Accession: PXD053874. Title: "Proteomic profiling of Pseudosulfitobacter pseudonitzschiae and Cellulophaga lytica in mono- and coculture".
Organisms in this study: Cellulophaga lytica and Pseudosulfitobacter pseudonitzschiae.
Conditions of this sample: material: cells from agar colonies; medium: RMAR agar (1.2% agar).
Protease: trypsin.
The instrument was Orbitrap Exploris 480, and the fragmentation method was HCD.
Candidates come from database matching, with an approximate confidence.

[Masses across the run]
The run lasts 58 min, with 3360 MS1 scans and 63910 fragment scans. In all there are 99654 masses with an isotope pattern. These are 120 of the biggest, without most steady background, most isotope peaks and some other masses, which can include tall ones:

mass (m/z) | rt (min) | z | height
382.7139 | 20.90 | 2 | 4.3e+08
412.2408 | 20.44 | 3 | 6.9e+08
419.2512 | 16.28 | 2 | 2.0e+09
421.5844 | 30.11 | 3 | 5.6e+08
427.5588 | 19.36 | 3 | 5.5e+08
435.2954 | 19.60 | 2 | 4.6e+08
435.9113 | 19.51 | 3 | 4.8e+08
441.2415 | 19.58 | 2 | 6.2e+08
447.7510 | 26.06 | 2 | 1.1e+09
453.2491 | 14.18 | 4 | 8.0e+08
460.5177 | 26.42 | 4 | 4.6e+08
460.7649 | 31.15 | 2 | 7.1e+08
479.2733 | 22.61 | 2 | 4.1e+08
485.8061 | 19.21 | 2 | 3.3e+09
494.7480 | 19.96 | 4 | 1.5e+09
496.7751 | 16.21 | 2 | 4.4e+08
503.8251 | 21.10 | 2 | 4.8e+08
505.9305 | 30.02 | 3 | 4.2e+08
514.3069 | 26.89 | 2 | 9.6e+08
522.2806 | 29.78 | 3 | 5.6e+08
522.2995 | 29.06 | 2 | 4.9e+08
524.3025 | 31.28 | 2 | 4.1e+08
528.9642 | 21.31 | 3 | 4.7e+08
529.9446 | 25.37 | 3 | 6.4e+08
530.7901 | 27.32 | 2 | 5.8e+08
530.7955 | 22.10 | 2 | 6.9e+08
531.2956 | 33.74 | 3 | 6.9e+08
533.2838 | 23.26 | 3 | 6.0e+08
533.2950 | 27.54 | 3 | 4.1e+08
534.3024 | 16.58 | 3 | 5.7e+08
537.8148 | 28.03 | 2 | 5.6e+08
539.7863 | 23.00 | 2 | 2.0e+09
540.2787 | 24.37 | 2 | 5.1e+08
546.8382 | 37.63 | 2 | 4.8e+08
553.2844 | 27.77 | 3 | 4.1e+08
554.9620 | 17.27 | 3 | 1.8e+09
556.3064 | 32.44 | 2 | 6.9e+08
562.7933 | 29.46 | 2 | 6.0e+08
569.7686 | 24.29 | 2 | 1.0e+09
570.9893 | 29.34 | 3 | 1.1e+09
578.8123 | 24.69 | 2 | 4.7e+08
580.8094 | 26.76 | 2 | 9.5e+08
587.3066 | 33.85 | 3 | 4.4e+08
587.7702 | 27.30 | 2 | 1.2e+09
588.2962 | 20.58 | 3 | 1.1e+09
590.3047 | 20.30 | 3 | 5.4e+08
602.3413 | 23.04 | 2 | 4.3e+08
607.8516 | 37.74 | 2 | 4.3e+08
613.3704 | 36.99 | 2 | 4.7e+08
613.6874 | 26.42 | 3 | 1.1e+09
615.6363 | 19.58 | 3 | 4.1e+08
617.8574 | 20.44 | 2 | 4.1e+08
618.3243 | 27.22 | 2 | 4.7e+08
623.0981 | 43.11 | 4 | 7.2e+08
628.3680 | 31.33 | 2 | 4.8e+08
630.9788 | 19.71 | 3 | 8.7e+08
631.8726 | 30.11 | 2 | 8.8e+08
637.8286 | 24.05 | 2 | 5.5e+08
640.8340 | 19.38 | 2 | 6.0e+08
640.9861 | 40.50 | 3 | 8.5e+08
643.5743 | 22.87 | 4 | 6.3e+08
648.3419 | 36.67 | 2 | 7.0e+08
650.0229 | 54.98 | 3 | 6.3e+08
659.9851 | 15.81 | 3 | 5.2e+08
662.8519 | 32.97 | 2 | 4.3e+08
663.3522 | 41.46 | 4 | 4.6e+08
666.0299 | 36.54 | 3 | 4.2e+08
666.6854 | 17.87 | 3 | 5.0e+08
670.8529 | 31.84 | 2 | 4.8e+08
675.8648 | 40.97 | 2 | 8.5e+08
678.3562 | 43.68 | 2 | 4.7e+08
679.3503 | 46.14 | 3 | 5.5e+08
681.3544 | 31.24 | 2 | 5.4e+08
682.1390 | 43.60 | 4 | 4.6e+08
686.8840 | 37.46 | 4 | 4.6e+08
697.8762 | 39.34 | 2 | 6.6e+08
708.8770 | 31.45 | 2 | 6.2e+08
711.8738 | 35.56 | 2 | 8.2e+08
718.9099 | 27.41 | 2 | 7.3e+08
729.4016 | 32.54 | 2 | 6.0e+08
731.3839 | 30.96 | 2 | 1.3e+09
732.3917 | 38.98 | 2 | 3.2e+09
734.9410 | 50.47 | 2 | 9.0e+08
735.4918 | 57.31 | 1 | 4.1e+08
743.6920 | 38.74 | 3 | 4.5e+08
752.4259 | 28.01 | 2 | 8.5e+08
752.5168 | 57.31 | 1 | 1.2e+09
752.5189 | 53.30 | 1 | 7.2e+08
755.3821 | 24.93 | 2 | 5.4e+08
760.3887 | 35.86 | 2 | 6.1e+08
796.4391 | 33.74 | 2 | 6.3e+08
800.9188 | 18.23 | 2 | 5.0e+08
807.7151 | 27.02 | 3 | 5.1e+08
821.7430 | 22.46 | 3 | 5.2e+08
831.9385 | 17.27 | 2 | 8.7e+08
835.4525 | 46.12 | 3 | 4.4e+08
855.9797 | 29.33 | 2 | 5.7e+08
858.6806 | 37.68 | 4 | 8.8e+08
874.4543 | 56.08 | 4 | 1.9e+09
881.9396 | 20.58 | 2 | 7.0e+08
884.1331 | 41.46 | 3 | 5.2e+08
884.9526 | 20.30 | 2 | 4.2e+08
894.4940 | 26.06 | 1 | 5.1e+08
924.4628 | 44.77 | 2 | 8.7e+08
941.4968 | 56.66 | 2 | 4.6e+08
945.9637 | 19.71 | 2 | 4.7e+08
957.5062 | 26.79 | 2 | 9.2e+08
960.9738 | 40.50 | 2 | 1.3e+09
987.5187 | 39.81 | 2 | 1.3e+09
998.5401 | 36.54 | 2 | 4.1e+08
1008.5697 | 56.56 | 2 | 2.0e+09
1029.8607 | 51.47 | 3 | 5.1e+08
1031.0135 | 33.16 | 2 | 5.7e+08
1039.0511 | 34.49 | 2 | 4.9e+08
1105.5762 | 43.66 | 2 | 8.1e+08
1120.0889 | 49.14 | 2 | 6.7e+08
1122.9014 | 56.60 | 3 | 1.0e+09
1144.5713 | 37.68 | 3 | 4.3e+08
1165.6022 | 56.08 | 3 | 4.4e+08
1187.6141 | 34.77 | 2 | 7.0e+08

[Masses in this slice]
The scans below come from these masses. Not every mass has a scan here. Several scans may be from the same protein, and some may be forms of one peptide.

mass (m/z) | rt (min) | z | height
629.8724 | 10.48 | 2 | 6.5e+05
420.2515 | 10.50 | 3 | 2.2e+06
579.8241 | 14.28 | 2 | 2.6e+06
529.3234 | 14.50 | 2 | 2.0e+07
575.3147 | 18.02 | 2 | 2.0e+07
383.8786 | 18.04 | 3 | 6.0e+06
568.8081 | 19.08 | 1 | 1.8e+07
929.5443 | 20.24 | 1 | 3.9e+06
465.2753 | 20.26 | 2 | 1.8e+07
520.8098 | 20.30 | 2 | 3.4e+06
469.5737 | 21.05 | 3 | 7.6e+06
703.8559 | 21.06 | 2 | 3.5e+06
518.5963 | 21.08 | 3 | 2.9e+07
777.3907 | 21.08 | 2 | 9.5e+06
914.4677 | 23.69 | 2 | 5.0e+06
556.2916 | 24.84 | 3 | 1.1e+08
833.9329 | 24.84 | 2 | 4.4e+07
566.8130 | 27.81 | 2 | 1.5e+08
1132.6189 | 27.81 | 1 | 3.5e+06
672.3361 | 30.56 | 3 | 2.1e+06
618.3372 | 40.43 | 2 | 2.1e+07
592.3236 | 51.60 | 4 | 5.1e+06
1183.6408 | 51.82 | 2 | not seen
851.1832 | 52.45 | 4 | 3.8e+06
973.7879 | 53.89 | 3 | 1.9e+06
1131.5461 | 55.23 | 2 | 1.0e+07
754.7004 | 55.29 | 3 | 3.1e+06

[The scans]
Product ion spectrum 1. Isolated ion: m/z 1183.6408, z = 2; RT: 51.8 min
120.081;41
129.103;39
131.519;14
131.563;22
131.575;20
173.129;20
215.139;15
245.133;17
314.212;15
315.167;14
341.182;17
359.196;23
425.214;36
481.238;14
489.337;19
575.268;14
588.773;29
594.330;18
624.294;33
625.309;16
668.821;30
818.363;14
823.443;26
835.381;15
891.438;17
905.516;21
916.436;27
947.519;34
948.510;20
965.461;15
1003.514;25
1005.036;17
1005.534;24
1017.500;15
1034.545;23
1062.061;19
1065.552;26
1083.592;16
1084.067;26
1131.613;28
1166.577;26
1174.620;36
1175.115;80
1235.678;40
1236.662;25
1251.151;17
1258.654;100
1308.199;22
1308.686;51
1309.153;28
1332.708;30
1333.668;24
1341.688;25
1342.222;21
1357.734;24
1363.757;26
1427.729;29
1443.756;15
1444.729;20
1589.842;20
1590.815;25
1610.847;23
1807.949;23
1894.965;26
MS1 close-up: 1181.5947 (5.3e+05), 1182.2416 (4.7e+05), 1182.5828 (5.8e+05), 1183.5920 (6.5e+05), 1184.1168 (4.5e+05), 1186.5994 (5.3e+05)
Candidate: MIIDSSDKLKGLIEGLLDYSR (0.90)
Explained peaks:
245.133 b2
425.214 y3
823.443 y7
905.516 b17-NH3 2+
947.519 y17 2+
1003.514 b9
1005.036 y18 2+
1005.534 y18 2+ 13C
1065.552 y9
1131.613 b10
1174.620 precursor-H2O 2+
1175.115 precursor-NH3 2+
1235.678 y11
1363.757 y12

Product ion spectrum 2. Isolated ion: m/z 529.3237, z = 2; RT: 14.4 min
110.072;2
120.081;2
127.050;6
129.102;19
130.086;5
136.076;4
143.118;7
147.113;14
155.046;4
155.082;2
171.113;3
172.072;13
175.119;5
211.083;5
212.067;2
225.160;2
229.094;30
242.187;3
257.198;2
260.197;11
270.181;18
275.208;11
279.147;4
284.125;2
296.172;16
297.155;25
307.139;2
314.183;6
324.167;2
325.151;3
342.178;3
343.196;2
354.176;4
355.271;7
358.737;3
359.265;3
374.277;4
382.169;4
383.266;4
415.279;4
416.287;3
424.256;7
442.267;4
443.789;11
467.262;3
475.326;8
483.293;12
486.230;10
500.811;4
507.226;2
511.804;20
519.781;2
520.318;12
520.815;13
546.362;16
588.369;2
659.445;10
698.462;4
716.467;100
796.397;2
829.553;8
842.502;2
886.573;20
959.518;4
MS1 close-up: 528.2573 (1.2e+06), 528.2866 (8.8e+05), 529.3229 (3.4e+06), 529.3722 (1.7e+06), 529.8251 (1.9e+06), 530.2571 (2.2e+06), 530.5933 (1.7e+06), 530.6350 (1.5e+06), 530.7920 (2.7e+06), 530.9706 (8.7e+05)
Candidate: GNGIGLATVKK (0.99)
Explained peaks:
129.102 y1-H2O
130.086 y1-NH3
143.118 internal-GI-CO
147.113 y1
155.046 b2-NH3
171.113 internal-GI
172.072 b2
211.083 b3-H2O
212.067 b3-NH3
229.094 b3
257.198 y2-H2O
275.208 y2
314.183 a4
324.167 b4-H2O
325.151 b4-NH3
342.178 b4
343.196 internal-GLAT
358.737 y7 2+
374.277 y3
382.169 b5-NH3
415.279 y8 2+
443.789 y9 2+
475.326 y4
500.811 y10 2+
520.318 precursor-H2O 2+
520.815 precursor-H2O 2+ 13C
546.362 y5
659.445 y6
698.462 y7-H2O
716.467 y7
829.553 y8
886.573 y9

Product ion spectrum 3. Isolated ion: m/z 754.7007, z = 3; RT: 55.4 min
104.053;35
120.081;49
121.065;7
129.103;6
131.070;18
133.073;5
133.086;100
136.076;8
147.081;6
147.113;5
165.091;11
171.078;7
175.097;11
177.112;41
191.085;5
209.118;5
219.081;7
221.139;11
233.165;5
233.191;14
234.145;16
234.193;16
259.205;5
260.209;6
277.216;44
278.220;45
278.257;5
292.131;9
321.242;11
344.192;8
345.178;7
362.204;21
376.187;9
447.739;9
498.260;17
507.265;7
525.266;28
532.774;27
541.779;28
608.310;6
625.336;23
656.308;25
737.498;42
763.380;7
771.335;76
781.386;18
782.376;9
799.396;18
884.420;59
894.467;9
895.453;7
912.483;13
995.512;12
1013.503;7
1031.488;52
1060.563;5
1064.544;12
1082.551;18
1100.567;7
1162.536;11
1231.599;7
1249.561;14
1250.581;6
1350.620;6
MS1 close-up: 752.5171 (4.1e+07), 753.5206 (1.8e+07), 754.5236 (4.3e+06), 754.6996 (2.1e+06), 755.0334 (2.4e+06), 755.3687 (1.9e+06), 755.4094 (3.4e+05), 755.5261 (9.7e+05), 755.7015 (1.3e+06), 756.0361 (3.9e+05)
Candidate: SPLNNVSSLTSMFLDMYQSK (0.99)
Explained peaks:
104.053 imm. M
120.081 imm. F
129.103 y1-H2O
136.076 imm. Y
147.113 y1
191.085 internal-SM-CO
219.081 internal-SM
234.145 y2
292.131 internal-YQ
344.192 y3-H2O
345.178 y3-NH3
362.204 y3
376.187 internal-FLD
525.266 y4
608.310 b6-NH3
625.336 b6
656.308 y5
771.335 y6
781.386 b8-H2O
782.376 b8-NH3
799.396 b8
884.420 y7
894.467 b9-H2O
895.453 b9-NH3
912.483 b9
995.512 b10-H2O
1031.488 y8
1082.551 b11-H2O
1100.567 b11
1162.536 y9
1231.599 b12
1249.561 y10
1350.620 y11

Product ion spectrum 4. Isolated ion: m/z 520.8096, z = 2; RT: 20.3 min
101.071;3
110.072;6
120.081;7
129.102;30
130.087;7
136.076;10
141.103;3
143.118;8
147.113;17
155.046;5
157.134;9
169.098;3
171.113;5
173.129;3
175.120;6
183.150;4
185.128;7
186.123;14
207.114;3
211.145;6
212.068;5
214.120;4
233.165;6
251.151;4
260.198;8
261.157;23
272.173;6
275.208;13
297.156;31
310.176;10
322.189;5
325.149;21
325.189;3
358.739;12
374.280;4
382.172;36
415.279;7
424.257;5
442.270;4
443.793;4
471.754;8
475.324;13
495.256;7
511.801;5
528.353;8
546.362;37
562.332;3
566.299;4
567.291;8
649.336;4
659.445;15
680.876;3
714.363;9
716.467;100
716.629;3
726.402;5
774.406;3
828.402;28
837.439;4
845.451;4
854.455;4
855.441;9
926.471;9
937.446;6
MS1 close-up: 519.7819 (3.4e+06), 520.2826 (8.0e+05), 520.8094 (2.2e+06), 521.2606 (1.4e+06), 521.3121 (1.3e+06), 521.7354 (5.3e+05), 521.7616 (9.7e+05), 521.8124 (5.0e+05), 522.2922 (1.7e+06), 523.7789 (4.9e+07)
Relative to scan 2, this peptide measures about 17.03 Da lighter. The peaks in common include scan 2's y3, y4, y5, y6, y7, y7 2+, y8 2+ and y9 2+. Shifted by that mass: scan 2's b2 to 155.046, b3 to 212.068, b4 to 325.149.
Candidate: GN(-17.03)GIGLATVKK (0.75)
Explained peaks:
129.102 y1-H2O
130.087 y1-NH3
143.118 internal-GI-CO
147.113 y1
155.046 b2
157.134 internal-LA-CO
171.113 internal-GI
185.128 internal-LA
212.068 b3
275.208 y2
297.156 a4
325.149 b4
358.739 y7 2+
374.280 y3
382.172 b5
415.279 y8 2+
443.793 y9 2+
475.324 y4
495.256 b6
511.801 precursor-H2O 2+
528.353 y5-H2O
546.362 y5
566.299 b7
649.336 b8-H2O
659.445 y6
716.467 y7

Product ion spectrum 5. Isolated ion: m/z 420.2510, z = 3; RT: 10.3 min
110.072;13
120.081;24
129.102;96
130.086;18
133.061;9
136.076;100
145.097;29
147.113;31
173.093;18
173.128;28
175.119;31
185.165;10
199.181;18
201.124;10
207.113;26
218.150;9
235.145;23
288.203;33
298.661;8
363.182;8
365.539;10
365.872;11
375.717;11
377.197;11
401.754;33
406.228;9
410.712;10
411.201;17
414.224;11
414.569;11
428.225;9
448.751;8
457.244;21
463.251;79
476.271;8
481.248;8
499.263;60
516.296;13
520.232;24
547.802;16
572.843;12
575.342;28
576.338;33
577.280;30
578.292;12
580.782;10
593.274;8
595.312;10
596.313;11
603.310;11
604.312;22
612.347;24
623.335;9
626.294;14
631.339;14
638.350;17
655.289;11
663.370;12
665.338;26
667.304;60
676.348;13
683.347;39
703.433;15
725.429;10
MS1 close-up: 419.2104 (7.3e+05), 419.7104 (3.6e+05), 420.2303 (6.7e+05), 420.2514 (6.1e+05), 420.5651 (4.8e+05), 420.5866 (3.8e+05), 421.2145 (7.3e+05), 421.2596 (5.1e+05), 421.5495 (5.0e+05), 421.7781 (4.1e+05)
Candidate: NKVDVKVETVK (0.90)
Explained peaks:
129.102 y1-H2O
130.086 y1-NH3
147.113 y1
401.754 y7 2+
457.244 b4
476.271 y4
575.342 y5
703.433 y6
Probable second peptide in the scan: AGRVDPSLGSTAK/3 at m/z 420.23, with y2 218.150, y4 406.228, y5 463.251, b5 499.263, y6 576.338, b6 596.313, y7 663.370, b7 683.347

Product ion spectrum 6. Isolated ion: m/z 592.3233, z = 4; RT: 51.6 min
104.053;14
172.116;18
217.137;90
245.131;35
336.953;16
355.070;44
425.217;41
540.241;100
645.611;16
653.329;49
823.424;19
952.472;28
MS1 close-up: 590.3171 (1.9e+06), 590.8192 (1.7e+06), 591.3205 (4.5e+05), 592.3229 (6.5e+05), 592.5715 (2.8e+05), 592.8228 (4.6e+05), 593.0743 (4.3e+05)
Same neutral mass as scan 1, in a different charge state and at about the same time. The peaks in common include scan 1's b2, y3 and y7.
Candidate: MIIDSSDKLKGLIEGLLDYSR (0.90)
Explained peaks:
104.053 imm. M
217.137 a2
245.131 b2
425.217 y3
540.241 y4
653.329 y5
823.424 y7
952.472 y8

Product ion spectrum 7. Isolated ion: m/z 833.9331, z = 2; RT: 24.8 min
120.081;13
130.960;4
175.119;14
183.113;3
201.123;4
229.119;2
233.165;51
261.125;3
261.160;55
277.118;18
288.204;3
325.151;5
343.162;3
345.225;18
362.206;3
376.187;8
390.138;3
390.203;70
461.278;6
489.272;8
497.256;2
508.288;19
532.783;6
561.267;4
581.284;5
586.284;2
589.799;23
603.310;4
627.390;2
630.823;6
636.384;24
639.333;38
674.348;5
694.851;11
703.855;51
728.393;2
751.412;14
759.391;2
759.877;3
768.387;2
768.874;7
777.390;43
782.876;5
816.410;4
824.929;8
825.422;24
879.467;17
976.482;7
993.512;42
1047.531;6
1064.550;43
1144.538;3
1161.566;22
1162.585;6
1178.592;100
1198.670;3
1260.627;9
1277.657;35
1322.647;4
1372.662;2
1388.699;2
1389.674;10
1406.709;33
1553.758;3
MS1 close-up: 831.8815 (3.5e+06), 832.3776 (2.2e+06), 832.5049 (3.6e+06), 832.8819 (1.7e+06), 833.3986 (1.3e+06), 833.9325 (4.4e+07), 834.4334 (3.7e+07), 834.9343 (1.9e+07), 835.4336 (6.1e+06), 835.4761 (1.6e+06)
Candidate: IFEVNANQDKYGIR (0.99)
Explained peaks:
120.081 imm. F
175.119 y1
201.123 internal-EV-CO
229.119 internal-EV
233.165 a2
261.160 b2
277.118 internal-FE
288.204 y2
325.151 internal-EVN-H2O
343.162 internal-EVN
345.225 y3
362.206 a3
376.187 internal-FEV
390.203 b3
461.278 a4
489.272 b4
497.256 y8 2+
508.288 y4
532.783 y9 2+
581.284 y10-NH3 2+
586.284 b5-NH3
589.799 y10 2+
603.310 b5
630.823 y11-NH3 2+
636.384 y5
639.333 y11 2+
674.348 b6
694.851 y12-H2O 2+
703.855 y12 2+
751.412 y6
768.387 y13-H2O 2+
768.874 y13-NH3 2+
777.390 y13 2+
824.929 precursor-H2O 2+
825.422 precursor-NH3 2+
879.467 y7
976.482 y8-NH3
993.512 y8
1047.531 y9-NH3
1064.550 y9
1161.566 y10-NH3
1178.592 y10
1260.627 y11-NH3
1277.657 y11
1322.647 b11
1388.699 y12-H2O
1389.674 y12-NH3
1406.709 y12
1553.758 y13

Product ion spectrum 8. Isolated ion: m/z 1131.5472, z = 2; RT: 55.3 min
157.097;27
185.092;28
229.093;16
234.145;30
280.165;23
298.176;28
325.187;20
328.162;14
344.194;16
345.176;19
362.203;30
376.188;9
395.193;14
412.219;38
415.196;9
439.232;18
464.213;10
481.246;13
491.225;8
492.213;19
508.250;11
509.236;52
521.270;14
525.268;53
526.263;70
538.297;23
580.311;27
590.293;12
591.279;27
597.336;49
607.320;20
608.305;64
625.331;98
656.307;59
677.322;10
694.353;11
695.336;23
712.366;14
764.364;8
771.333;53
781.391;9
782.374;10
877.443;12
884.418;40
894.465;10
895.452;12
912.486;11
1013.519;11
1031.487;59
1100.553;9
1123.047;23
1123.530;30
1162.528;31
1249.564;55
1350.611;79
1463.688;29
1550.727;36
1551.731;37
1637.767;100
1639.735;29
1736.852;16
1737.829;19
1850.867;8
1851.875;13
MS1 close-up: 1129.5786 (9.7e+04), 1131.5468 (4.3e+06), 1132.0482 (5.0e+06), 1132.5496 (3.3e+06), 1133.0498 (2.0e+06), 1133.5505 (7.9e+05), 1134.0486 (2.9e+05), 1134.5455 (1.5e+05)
The same neutral mass as scan 3, at another charge and at about the same time. Shared peaks include that scan's y4, y5, y6, y7, y8, y9, y10 and y11.
Candidate: SPLNNVSSLTSMFLDMYQSK (0.99)
Explained peaks:
157.097 a2
185.092 b2
229.093 internal-NN
234.145 y2
280.165 b3-H2O
298.176 b3
325.187 internal-PLN
328.162 internal-NNV
344.194 y3-H2O
345.176 y3-NH3
362.203 y3
376.188 internal-FLD
395.193 b4-NH3
412.219 b4
415.196 internal-NNVS
439.232 internal-PLNN
508.250 b5-H2O
509.236 b5-NH3
525.268 y4
526.263 b5
538.297 internal-PLNNV
597.336 a6
607.320 b6-H2O
608.305 b6-NH3
625.331 b6
656.307 y5
694.353 b7-H2O
695.336 b7-NH3
712.366 b7
771.333 y6
781.391 b8-H2O
782.374 b8-NH3
884.418 y7
894.465 b9-H2O
895.452 b9-NH3
912.486 b9
1013.519 b10
1031.487 y8
1100.553 b11
1162.528 y9
1249.564 y10
1350.611 y11
1463.688 y12
1550.727 y13
1551.731 y13 13C
1637.767 y14
1737.829 b16
1850.867 y16
1851.875 y16 13C

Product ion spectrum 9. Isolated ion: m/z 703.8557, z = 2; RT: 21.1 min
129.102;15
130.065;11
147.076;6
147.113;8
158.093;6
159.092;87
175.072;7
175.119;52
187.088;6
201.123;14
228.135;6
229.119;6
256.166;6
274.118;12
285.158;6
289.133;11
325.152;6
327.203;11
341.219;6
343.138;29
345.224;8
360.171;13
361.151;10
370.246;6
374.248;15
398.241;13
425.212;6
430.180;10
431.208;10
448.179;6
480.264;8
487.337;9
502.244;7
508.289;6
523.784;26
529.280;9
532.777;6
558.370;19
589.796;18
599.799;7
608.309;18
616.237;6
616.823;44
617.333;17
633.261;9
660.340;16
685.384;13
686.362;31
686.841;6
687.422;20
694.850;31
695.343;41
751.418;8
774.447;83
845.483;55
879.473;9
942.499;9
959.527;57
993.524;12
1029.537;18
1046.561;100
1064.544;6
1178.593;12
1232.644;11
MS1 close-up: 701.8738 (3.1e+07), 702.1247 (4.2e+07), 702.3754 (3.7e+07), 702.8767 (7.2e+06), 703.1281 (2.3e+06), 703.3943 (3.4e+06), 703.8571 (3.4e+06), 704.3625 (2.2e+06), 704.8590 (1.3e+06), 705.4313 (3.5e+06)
Compared with scan 7, the neutral mass is about 260.15 Da lighter. The peaks in common include that scan's y4, y6, y7, y8, y9, y9 2+, y10 and y10 2+. Moved by the same mass: scan 7's b4 to 229.119 (b2 here).
Candidate: EVNANQDKYGIR (0.99)
Explained peaks:
158.093 y1-NH3
175.119 y1
201.123 a2
229.119 b2
285.158 internal-VNA
325.152 b3-H2O
345.224 y3
508.289 y4
532.777 y9 2+
589.796 y10 2+
694.850 precursor-H2O 2+
695.343 precursor-NH3 2+
751.418 y6
879.473 y7
993.524 y8
1064.544 y9
1178.593 y10

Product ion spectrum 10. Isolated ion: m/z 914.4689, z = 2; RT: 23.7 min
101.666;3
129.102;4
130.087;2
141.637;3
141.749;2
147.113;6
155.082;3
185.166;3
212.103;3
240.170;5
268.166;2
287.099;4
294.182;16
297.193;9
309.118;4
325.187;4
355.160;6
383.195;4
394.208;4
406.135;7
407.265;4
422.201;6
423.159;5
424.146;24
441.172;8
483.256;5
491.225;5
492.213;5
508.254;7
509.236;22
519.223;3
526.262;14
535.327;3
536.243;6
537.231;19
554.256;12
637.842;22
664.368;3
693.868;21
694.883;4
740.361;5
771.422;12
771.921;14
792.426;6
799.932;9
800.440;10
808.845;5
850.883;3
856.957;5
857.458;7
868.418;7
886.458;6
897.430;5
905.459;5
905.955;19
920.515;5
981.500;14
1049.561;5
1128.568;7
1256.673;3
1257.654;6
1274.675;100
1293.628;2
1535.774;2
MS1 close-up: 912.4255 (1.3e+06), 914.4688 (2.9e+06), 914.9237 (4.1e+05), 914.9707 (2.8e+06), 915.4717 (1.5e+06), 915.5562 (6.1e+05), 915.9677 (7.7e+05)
Candidate: DNGPGIPQEKQEQIFK (0.99)
Explained peaks:
129.102 y1-H2O
130.087 y1-NH3
147.113 y1
155.082 internal-GP
212.103 internal-GPG
268.166 internal-PGI
287.099 b3
294.182 y2
325.187 internal-GPGI
355.160 internal-PQE
407.265 y3
423.159 b5-H2O
424.146 b5-NH3
441.172 b5
483.256 internal-PQEK
526.262 a6
535.327 y4
536.243 b6-H2O
537.231 b6-NH3
554.256 b6
637.842 y10 2+
664.368 y5
740.361 internal-PQEKQE
771.422 y13 2+
771.921 y13 2+ 13C
792.426 y6
799.932 y14 2+
800.440 y14 2+ 13C
856.957 y15 2+
857.458 y15 2+ 13C
905.459 precursor-H2O 2+
905.955 precursor-NH3 2+
920.515 y7
1049.561 y8
1256.673 y10-H2O
1257.654 y10-NH3
1274.675 y10

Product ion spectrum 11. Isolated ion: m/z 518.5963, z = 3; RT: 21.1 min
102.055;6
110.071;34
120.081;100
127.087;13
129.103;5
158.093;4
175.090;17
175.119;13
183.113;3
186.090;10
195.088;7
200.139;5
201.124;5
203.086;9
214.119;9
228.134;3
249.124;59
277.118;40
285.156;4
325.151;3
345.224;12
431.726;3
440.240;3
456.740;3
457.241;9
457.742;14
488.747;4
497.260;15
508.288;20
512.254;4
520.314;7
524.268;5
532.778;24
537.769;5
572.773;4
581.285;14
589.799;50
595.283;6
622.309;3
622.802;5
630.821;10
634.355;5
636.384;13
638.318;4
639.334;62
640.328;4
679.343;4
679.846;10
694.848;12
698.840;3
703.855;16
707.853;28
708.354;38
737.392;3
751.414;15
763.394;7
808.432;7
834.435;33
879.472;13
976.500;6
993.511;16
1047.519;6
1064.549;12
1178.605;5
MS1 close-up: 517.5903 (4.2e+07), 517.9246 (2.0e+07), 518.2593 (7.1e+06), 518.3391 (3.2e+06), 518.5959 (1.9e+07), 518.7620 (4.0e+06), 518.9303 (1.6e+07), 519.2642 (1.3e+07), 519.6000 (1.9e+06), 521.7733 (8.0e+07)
Compared with scan 7, the neutral mass is about 113.08 Da lighter. Shared peaks include scan 7's y7, y8, y8 2+, y9, y9 2+, y10 2+, y11 2+ and y12 2+. Moved by the same mass: that scan's b3 to 277.118 (b2 here).
Candidate: FEVNANQDKYGIR (0.99)
Explained peaks:
102.055 imm. E
120.081 imm. F
158.093 y1-NH3
175.119 y1
214.119 internal-VN
249.124 a2
277.118 b2
285.156 internal-VNA
345.224 y3
431.726 y7-NH3 2+
440.240 y7 2+
488.747 y8-NH3 2+
497.260 y8 2+
508.288 y4
524.268 y9-NH3 2+
532.778 y9 2+
581.285 y10-NH3 2+
589.799 y10 2+
630.821 y11-NH3 2+
636.384 y5
639.334 y11 2+
694.848 y12-H2O 2+
703.855 y12 2+
751.414 y6
879.472 y7
993.511 y8
1047.519 y9-NH3
1064.549 y9

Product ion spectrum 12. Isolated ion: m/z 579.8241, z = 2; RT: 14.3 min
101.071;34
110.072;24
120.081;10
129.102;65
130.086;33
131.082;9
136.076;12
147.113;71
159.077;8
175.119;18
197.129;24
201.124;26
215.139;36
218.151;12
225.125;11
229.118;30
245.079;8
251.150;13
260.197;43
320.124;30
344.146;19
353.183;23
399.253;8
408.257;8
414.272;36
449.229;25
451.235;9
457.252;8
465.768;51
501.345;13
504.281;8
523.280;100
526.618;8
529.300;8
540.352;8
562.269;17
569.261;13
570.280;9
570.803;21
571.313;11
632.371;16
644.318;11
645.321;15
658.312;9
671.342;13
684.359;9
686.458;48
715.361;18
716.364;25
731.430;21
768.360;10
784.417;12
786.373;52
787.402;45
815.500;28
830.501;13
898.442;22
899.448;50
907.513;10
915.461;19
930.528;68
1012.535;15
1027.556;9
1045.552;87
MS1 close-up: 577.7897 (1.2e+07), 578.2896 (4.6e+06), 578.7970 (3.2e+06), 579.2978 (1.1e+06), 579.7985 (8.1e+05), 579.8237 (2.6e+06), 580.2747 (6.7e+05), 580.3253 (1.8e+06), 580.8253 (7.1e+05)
Candidate: IDDEGKQILK (0.99)
Explained peaks:
101.071 imm. Q
129.102 y1-H2O
130.086 y1-NH3
147.113 y1
201.124 a2
229.118 b2
245.079 internal-DE
260.197 y2
344.146 b3
399.253 y7-H2O 2+
408.257 y7 2+
457.252 y8-NH3 2+
465.768 y8 2+
501.345 y4
523.280 y9 2+
571.313 precursor-NH3 2+
658.312 b6
686.458 y6
768.360 b7-H2O
786.373 b7
815.500 y7
899.448 b8
930.528 y8
1012.535 b9
1027.556 y9-H2O
1045.552 y9

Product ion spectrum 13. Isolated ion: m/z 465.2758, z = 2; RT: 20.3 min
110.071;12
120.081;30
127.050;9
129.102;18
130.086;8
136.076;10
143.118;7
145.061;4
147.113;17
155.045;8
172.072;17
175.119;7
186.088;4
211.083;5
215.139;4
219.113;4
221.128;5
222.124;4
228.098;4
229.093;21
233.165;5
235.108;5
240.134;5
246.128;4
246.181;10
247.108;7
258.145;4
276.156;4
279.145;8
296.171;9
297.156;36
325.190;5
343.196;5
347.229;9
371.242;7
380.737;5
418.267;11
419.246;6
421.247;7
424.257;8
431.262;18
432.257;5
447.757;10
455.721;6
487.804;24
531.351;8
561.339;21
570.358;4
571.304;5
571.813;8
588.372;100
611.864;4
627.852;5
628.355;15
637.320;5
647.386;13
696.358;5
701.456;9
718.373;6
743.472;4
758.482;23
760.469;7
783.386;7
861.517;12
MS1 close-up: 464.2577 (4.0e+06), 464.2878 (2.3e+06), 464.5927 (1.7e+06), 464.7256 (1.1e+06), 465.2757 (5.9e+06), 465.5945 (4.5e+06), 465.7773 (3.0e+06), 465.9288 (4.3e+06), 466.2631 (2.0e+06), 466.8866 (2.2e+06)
Compared with scan 2, the neutral mass is about 128.10 Da lighter. The peaks in common include that scan's b2, b3 and y1. Moved by the same mass: that scan's y3 to 246.181 (y2 here), y4 to 347.229 (y3 here), y5 to 418.267 (y4 here), y6 to 531.351 (y5 here), y7 to 588.372 (y6 here).
Candidate: GNGIGLATVK (0.99)
Explained peaks:
129.102 y1-H2O
130.086 y1-NH3
147.113 y1
155.045 b2-NH3
172.072 b2
211.083 b3-H2O
229.093 b3
246.181 y2
343.196 internal-GLAT
347.229 y3
418.267 y4
531.351 y5
570.358 y6-H2O
588.372 y6
701.456 y7
758.482 y8
Probable second peptide in the scan: DGTFLTLSKKER/3 at m/z 465.59, with y1 175.119, y3 432.257, y5 647.386, y6 760.469, y7 861.517

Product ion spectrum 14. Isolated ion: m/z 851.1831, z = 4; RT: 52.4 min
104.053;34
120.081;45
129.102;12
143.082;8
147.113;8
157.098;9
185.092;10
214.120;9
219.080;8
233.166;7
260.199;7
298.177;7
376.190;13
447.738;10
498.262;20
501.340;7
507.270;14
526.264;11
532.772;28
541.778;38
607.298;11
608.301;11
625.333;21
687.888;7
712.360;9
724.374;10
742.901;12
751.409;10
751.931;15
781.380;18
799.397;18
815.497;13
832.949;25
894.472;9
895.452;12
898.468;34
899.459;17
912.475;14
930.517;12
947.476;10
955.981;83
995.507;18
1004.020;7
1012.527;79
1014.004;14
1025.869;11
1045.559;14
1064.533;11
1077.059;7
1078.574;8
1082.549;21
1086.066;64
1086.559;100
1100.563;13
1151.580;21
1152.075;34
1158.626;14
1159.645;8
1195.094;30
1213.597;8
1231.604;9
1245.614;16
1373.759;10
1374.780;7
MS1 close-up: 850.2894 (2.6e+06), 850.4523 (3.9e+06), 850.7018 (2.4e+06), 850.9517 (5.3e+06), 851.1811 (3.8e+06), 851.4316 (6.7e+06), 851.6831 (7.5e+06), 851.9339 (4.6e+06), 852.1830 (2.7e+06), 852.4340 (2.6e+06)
Relative to scan 3, this peptide measures about 1139.62 Da heavier. Shared peaks include that scan's b6, b8, b9, b11, b12 and y1. Shifted by that mass: scan 3's y2 to 1373.759 (y12 here).
Candidate: SPLNNVSSLTSMFLDMYQSKIDDEGKQILK (0.95)
Explained peaks:
104.053 imm. M
120.081 imm. F
129.102 y1-H2O
147.113 y1
157.098 a2
185.092 b2
214.120 internal-NV
219.080 internal-SM
260.199 y2
298.177 b3
376.190 internal-FLD
501.340 y4
526.264 b5
608.301 b6-NH3
625.333 b6
712.360 b7
724.374 y18 3+
742.901 y13-NH3 2+
751.409 y13 2+
781.380 b8-H2O
799.397 b8
815.497 y7
832.949 y14 2+
894.472 b9-H2O
895.452 b9-NH3
898.468 y15 2+
912.475 b9
930.517 y8
947.476 y16-NH3 2+
955.981 y16 2+
995.507 b10-H2O
1004.020 y17-NH3 2+
1012.527 y17 2+
1045.559 y9
1077.059 y18-H2O 2+
1082.549 b11-H2O
1086.066 y18 2+
1086.559 y18 2+ 13C
1100.563 b11
1151.580 y19 2+
1152.075 y19 2+ 13C
1158.626 y10
1195.094 y20 2+
1213.597 b12-H2O
1231.604 b12
1245.614 y21 2+
1373.759 y12

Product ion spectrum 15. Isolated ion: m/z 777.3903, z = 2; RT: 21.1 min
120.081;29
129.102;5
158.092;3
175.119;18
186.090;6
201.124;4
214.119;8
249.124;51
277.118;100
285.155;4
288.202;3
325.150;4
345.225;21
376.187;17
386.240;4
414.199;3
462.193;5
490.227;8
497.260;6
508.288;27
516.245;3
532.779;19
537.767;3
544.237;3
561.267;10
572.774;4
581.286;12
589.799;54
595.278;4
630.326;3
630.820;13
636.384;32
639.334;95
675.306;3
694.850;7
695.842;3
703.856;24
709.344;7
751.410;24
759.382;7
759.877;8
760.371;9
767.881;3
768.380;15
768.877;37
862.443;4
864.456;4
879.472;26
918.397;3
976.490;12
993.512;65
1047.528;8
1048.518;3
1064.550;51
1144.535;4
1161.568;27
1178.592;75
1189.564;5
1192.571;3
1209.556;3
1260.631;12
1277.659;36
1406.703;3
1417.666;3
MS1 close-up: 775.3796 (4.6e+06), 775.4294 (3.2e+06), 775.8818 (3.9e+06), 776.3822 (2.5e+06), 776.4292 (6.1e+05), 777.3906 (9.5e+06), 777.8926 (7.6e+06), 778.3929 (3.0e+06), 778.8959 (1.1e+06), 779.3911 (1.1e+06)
Same neutral mass as scan 11, in a different charge state and at about the same time. Shared peaks include scan 11's y7, y8, y8 2+, y9, y9 2+, y10 2+, y11 2+ and y12 2+.
Candidate: FEVNANQDKYGIR (0.99)
Explained peaks:
120.081 imm. F
158.092 y1-NH3
175.119 y1
214.119 internal-VN
249.124 a2
277.118 b2
285.155 internal-VNA
288.202 y2
345.225 y3
376.187 b3
414.199 internal-EVNA
490.227 b4
497.260 y8 2+
508.288 y4
532.779 y9 2+
544.237 b5-NH3
561.267 b5
581.286 y10-NH3 2+
589.799 y10 2+
630.326 y11-H2O 2+
630.820 y11-NH3 2+
636.384 y5
639.334 y11 2+
675.306 b6
694.850 y12-H2O 2+
703.856 y12 2+
751.410 y6
768.380 precursor-H2O 2+
768.877 precursor-NH3 2+
862.443 y7-NH3
879.472 y7
918.397 b8
976.490 y8-NH3
993.512 y8
1047.528 y9-NH3
1064.550 y9
1161.568 y10-NH3
1178.592 y10
1209.556 b10
1260.631 y11-NH3
1277.659 y11
1406.703 y12

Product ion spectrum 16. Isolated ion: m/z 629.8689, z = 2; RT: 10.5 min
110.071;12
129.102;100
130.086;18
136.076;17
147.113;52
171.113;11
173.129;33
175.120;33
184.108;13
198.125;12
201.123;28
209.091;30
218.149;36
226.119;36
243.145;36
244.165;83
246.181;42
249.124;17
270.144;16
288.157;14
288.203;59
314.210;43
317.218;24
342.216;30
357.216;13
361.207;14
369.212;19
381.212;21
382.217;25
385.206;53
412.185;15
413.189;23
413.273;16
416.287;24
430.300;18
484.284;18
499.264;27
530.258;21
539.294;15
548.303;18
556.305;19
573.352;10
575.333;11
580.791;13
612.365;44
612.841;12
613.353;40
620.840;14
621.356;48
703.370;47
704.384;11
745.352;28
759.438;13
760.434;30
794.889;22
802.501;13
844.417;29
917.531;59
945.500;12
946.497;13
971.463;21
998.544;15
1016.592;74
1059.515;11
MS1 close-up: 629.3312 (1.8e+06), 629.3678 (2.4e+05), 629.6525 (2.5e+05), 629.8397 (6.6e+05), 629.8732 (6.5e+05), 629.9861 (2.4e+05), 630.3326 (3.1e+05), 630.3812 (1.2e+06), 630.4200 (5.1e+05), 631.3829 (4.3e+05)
Candidate: NKVDVKVETVK (0.90)
Explained peaks:
129.102 y1-H2O
130.086 y1-NH3
147.113 y1
226.119 b2-NH3
243.145 b2
246.181 y2
270.144 b5-NH3 2+
342.216 b3
357.216 internal-KVE
548.303 b10-NH3 2+
556.305 b5
575.333 y5
621.356 precursor-NH3 2+
802.501 y7
917.531 y8
1016.592 y9

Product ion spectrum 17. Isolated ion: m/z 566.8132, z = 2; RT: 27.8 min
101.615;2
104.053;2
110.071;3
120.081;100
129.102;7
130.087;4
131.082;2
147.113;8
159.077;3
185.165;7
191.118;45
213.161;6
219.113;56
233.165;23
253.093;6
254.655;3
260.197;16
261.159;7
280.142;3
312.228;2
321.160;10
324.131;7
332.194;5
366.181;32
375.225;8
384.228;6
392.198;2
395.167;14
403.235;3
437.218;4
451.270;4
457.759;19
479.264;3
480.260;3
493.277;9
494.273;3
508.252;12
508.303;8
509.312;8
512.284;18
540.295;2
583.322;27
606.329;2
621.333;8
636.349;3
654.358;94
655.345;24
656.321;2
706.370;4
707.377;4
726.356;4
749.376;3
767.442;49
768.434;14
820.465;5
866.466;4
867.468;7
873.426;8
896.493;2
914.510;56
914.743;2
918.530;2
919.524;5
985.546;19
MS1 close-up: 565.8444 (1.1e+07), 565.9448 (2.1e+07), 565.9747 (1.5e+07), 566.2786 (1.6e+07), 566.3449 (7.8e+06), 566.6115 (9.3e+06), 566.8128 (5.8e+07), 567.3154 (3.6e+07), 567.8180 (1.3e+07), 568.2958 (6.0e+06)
Candidate: FAFIAAHDLK (0.99)
Explained peaks:
110.071 imm. H
120.081 imm. F
129.102 y1-H2O
130.087 y1-NH3
147.113 y1
191.118 a2
219.113 b2
233.165 internal-FI-CO
253.093 internal-HD
260.197 y2
261.159 internal-FI
280.142 internal-AAH
324.131 internal-AHD
366.181 b3
375.225 y3
384.228 y7 2+
395.167 internal-AAHD
403.235 internal-AFIA
437.218 b8 2+
451.270 a4
457.759 y8 2+
479.264 b4
493.277 y9 2+
494.273 y4-H2O
512.284 y4
583.322 y5
636.349 y6-H2O
654.358 y6
767.442 y7
873.426 b8
896.493 y8-H2O
914.510 y8
985.546 y9

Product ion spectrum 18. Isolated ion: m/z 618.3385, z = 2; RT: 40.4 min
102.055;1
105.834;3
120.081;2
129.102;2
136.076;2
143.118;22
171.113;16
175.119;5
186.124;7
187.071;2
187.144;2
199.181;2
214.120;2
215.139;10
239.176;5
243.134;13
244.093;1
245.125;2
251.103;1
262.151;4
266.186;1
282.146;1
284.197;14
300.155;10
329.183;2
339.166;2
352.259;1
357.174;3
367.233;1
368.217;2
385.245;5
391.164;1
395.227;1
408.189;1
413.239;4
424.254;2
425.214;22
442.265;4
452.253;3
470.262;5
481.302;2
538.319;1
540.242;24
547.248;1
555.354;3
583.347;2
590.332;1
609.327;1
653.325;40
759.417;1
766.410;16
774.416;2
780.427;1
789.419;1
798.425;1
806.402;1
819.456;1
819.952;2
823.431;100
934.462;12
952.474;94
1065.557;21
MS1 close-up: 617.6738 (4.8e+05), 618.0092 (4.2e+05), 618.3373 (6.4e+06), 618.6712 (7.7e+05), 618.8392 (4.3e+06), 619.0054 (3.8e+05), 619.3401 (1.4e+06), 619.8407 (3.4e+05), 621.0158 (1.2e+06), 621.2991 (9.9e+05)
Compared with scan 6, this peptide measures about 1130.60 Da lighter. Recurring here: scan 6's y3, y4, y5, y7 and y8.
Candidate: GLIEGLLDYSR (0.99)
Explained peaks:
102.055 imm. E
136.076 imm. Y
143.118 a2
171.113 b2
175.119 y1
187.071 internal-EG
215.139 internal-IE-CO
243.134 internal-IE
245.125 y2-NH3
251.103 internal-YS
262.151 y2
266.186 b3-H2O
282.146 internal-IEG-H2O
284.197 b3
300.155 internal-IEG
385.245 a4
395.227 b4-H2O
408.189 y3-NH3
413.239 b4
425.214 y3
442.265 a5
452.253 b5-H2O
470.262 b5
540.242 y4
555.354 a6
583.347 b6
609.327 precursor-H2O 2+
653.325 y5
766.410 y6
806.402 y7-NH3
823.431 y7
934.462 y8-H2O
952.474 y8
1065.557 y9

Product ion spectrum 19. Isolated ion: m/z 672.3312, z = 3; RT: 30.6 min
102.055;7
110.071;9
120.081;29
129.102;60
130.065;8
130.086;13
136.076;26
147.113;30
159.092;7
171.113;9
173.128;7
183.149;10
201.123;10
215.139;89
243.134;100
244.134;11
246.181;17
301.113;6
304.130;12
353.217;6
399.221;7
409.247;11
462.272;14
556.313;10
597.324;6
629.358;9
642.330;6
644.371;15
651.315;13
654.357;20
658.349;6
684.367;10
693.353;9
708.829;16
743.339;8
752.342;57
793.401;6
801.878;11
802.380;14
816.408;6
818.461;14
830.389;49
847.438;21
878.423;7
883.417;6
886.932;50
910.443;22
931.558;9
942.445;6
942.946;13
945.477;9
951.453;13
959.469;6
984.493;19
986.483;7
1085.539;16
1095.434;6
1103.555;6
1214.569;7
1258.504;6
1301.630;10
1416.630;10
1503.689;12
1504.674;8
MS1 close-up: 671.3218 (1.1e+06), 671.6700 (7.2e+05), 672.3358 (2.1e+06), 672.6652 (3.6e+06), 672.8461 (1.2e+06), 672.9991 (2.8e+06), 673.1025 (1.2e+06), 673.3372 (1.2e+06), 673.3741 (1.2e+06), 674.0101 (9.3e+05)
Candidate: IELGVSDSETHYQFYVK (0.99)
Explained peaks:
102.055 imm. E
110.071 imm. H
120.081 imm. F
129.102 y1-H2O
130.086 y1-NH3
136.076 imm. Y
147.113 y1
171.113 internal-LG
215.139 a2
243.134 b2
246.181 y2
409.247 y3
556.313 y4
651.315 y10 2+
684.367 y5
708.829 y11 2+
743.339 y12-H2O 2+
752.342 y12 2+
801.878 y13 2+
802.380 y13 2+ 13C
830.389 y14 2+
847.438 y6
878.423 y15-NH3 2+
886.932 y15 2+
942.445 y16-H2O 2+
942.946 y16-NH3 2+
951.453 y16 2+
984.493 y7
1085.539 y8
1214.569 y9
1301.630 y10
1416.630 y11
1503.689 y12

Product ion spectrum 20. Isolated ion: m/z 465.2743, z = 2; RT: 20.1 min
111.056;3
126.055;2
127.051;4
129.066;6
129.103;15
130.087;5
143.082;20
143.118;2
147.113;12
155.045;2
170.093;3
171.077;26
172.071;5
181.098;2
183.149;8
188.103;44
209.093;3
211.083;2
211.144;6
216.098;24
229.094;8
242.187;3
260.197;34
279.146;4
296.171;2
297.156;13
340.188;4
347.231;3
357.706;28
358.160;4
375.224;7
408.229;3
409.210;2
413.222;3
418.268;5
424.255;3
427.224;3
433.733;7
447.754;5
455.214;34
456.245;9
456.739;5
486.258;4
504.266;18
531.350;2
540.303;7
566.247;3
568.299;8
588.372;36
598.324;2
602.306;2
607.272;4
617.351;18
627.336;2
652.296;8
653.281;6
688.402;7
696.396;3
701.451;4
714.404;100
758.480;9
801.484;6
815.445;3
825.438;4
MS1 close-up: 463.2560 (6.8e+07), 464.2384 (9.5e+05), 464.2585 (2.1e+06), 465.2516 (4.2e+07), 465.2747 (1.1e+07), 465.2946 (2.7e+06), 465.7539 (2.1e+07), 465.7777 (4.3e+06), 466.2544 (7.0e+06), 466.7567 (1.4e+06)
The same precursor as scan 13 and at about the same time. The peaks in common include scan 13's b3, y1, y3, y4, y5, y6, y7 and y8.
Candidate: GNGIGLATVK (0.90)
Explained peaks:
129.103 y1-H2O
130.087 y1-NH3
147.113 y1
155.045 b2-NH3
172.071 b2
211.083 b3-H2O
229.094 b3
347.231 y3
418.268 y4
531.350 y5
588.372 y6
701.451 y7
758.480 y8
Probable second peptide in the scan: NTPIEDLK/2 at m/z 465.25, with b2 216.098, y2 260.197, y3 375.224, y4 504.266, y5 617.351, y6 714.404

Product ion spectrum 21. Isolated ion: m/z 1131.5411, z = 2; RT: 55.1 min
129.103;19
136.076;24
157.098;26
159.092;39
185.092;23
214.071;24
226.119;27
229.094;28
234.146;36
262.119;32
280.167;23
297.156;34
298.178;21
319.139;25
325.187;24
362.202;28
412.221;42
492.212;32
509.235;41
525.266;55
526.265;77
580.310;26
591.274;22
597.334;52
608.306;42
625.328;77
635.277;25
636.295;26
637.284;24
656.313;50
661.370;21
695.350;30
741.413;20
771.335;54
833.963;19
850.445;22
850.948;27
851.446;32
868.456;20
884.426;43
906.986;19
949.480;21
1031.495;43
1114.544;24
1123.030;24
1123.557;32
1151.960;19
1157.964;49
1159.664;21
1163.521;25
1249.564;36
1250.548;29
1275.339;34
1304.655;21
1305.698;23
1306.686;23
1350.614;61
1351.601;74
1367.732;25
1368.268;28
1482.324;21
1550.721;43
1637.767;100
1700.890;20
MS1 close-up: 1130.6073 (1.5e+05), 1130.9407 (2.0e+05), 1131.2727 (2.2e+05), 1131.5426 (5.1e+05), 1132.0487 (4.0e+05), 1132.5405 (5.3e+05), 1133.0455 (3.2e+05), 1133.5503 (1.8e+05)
Same precursor as scan 8 and at about the same time. Shared peaks include scan 8's y5, y6, y7, y8, y10, y11, y13 and y14.
Candidate: SPLNNVSSLTSMFLDMYQSK (0.99)
Explained peaks:
129.103 y1-H2O
136.076 imm. Y
157.098 a2
185.092 b2
229.094 internal-NN
234.146 y2
280.167 b3-H2O
298.178 b3
325.187 internal-PLN
362.202 y3
412.221 b4
509.235 b5-NH3
525.266 y4
526.265 b5
597.334 a6
608.306 b6-NH3
625.328 b6
656.313 y5
771.335 y6
884.426 y7
1031.495 y8
1123.030 precursor-NH3 2+
1249.564 y10
1350.614 y11
1550.721 y13
1637.767 y14

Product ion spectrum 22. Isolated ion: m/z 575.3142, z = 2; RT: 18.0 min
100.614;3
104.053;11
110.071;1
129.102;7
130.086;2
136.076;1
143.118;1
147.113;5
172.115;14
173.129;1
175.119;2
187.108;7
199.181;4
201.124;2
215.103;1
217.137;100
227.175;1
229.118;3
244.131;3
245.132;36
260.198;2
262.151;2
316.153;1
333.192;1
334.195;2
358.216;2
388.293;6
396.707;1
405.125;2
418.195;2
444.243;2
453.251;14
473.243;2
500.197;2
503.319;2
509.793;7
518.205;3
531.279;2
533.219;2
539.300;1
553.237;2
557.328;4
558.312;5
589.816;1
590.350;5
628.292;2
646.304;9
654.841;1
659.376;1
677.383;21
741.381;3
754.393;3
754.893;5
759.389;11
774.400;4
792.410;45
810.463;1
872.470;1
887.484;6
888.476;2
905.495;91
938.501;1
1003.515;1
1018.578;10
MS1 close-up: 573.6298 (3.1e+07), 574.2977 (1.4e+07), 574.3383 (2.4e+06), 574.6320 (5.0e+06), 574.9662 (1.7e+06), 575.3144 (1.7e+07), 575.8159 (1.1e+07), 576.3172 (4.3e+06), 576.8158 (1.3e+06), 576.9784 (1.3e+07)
Compared with scan 1, this peptide measures about 1216.65 Da lighter. Shared peaks include scan 1's b2 and b9. Moved by the same mass, divided by the ion's charge: scan 1's y18 2+ to 396.707 (y7 2+ here).
Candidate: MIIDSSDKLK (0.99)
Explained peaks:
104.053 imm. M
129.102 y1-H2O
130.086 y1-NH3
147.113 y1
199.181 internal-II-CO
201.124 internal-ID-CO
217.137 a2
227.175 internal-II
229.118 internal-ID
244.131 internal-DK
245.132 b2
260.198 y2
358.216 b3
388.293 y3
396.707 y7 2+
405.125 internal-DSSD
418.195 internal-SSDK
444.243 y8-H2O 2+
453.251 y8 2+
473.243 b4
503.319 y4
509.793 y9 2+
590.350 y5
659.376 y6-H2O
677.383 y6
774.400 y7-H2O
792.410 y7
887.484 y8-H2O
888.476 y8-NH3
905.495 y8
1003.515 b9
1018.578 y9

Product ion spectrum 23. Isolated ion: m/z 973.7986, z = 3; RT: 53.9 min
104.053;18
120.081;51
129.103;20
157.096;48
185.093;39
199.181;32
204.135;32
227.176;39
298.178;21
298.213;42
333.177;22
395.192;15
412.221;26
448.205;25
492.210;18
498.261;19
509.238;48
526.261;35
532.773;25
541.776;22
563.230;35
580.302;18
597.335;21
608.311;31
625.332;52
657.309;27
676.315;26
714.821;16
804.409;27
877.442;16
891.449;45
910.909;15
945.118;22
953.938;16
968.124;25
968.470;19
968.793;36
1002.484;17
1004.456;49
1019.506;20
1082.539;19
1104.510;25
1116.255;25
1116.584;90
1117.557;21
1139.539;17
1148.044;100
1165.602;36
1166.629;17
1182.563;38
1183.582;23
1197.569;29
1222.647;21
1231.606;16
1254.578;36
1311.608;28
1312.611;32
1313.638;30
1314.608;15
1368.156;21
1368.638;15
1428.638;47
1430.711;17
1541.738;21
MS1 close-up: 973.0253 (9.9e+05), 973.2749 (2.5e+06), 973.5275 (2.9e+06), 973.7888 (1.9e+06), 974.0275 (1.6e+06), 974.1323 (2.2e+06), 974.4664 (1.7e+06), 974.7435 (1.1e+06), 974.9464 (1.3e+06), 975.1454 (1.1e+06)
Against scan 14, this peptide measures about 482.33 Da lighter. The peaks in common include that scan's b2, b3, b5, b6 and b12. Shifted by that mass, divided by the ion's charge: scan 14's y7 to 333.177 (y3 here), y9 to 563.230 (y5 here), y12 to 891.449 (y8 here), y15 2+ to 657.309 (y11 2+ here), y16 2+ to 714.821 (y12 2+ here).
Candidate: SPLNNVSSLTSMFLDMYQSKIDDEGK (0.99)
Explained peaks:
104.053 imm. M
120.081 imm. F
129.103 y1-H2O
157.096 a2
185.093 b2
204.135 y2
298.178 b3
333.177 y3
395.192 b4-NH3
412.221 b4
448.205 y4
509.238 b5-NH3
526.261 b5
563.230 y5
597.335 a6
608.311 b6-NH3
625.332 b6
657.309 y11 2+
676.315 y6
714.821 y12 2+
804.409 y7
891.449 y8
953.938 y16 2+
968.124 precursor-NH3 3+
1002.484 y9-NH3
1004.456 y17 2+
1019.506 y9
1082.539 b11-H2O
1104.510 y19 2+
1139.539 y20-NH3 2+
1148.044 y20 2+
1182.563 y10
1197.569 y21 2+
1231.606 b12
1254.578 y22 2+
1311.608 y23 2+
1368.156 y24 2+
1428.638 y12
1541.738 y13

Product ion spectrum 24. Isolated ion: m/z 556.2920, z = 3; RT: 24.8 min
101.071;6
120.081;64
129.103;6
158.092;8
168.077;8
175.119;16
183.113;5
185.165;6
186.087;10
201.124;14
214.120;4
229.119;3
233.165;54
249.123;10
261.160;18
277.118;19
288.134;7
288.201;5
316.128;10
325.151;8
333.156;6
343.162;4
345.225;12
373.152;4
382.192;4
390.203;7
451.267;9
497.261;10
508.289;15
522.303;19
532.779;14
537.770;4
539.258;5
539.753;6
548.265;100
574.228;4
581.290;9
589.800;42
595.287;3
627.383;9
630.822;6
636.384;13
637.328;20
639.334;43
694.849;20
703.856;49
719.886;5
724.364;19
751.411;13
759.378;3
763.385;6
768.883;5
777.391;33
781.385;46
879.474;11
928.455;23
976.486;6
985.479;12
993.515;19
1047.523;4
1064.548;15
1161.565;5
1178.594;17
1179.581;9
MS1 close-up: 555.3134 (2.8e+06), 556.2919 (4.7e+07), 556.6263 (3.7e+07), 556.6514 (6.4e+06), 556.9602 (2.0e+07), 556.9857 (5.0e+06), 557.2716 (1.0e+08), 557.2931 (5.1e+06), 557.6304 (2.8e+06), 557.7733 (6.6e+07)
The same neutral mass as scan 7, at another charge and at about the same time. The peaks in common include scan 7's y8 2+, y9, y9 2+, y10, y10 2+, y11 2+, y12 2+ and y13 2+.
Candidate: IFEVNANQDKYGIR (0.99)
Explained peaks:
101.071 imm. Q
120.081 imm. F
158.092 y1-NH3
175.119 y1
201.124 internal-EV-CO
214.120 internal-VN
229.119 internal-EV
233.165 a2
249.123 internal-FE-CO
261.160 b2
277.118 internal-FE
288.201 y2
325.151 internal-EVN-H2O
343.162 internal-EVN
345.225 y3
390.203 b3
497.261 y8 2+
508.289 y4
532.779 y9 2+
581.290 y10-NH3 2+
589.800 y10 2+
630.822 y11-NH3 2+
636.384 y5
639.334 y11 2+
694.849 y12-H2O 2+
703.856 y12 2+
751.411 y6
768.883 y13-NH3 2+
777.391 y13 2+
879.474 y7
976.486 y8-NH3
993.515 y8
1047.523 y9-NH3
1064.548 y9
1161.565 y10-NH3
1178.594 y10
Probable second peptide in the scan: QGFGSDAYLR/2 at m/z 557.27, with b2 186.087, b3 333.156, y3 451.267, y4 522.303, y5 637.328, y6 724.364, y7 781.385, y8 928.455, y9 985.479

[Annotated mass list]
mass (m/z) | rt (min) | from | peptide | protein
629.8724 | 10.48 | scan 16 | NKVDVKVETVK | histidine kinase (F0RBX6)
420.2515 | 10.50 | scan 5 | NKVDVKVETVK | histidine kinase (F0RBX6)
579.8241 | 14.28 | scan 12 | IDDEGKQILK | histidine kinase (F0RBX6)
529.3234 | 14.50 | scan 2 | GNGIGLATVKK | histidine kinase (F0RBX6)
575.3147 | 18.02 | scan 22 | MIIDSSDKLK | histidine kinase (F0RBX6)
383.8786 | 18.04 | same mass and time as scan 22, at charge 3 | MIIDSSDKLK | histidine kinase (F0RBX6)
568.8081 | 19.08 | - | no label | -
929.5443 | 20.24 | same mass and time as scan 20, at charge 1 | GNGIGLATVK | histidine kinase (F0RBX6)
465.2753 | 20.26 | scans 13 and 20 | GNGIGLATVK | histidine kinase (F0RBX6)
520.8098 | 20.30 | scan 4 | GN(-17.03)GIGLATVKK (uncertain) | histidine kinase (F0RBX6), if the peptide is right
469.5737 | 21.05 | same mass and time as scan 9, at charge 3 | EVNANQDKYGIR | histidine kinase (F0RBX6)
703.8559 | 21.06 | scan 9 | EVNANQDKYGIR | histidine kinase (F0RBX6)
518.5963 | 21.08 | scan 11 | FEVNANQDKYGIR | histidine kinase (F0RBX6)
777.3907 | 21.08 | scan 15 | FEVNANQDKYGIR | histidine kinase (F0RBX6)
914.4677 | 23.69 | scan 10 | DNGPGIPQEKQEQIFK | histidine kinase (F0RBX6)
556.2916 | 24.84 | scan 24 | IFEVNANQDKYGIR | histidine kinase (F0RBX6)
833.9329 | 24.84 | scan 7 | IFEVNANQDKYGIR | histidine kinase (F0RBX6)
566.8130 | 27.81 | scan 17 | FAFIAAHDLK | histidine kinase (F0RBX6)
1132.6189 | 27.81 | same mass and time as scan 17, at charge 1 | FAFIAAHDLK | histidine kinase (F0RBX6)
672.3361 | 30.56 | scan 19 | IELGVSDSETHYQFYVK | histidine kinase (F0RBX6)
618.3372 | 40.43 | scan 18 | GLIEGLLDYSR | histidine kinase (F0RBX6)
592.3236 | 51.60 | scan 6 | MIIDSSDKLKGLIEGLLDYSR | histidine kinase (F0RBX6)
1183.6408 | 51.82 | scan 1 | MIIDSSDKLKGLIEGLLDYSR | histidine kinase (F0RBX6)
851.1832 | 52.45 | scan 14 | SPLNNVSSLTSMFLDMYQSKIDDEGKQILK | histidine kinase (F0RBX6)
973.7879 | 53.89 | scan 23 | SPLNNVSSLTSMFLDMYQSKIDDEGK | histidine kinase (F0RBX6)
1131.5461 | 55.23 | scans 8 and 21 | SPLNNVSSLTSMFLDMYQSK | histidine kinase (F0RBX6)
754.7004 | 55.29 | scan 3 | SPLNNVSSLTSMFLDMYQSK | histidine kinase (F0RBX6)

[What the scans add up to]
- Scans 1, 2, 3, 5, 6, 7, 8, 9, 10, 11, 12, 13, 14, 15, 16, 17, 18, 19, 20, 21, 22, 23 and 24: 16 peptides of histidine kinase (Celly_1787, F0RBX6). These scans cover residues 185-245, 253-263 and 316-373 of its 400 residues. Scan 4 may belong here too.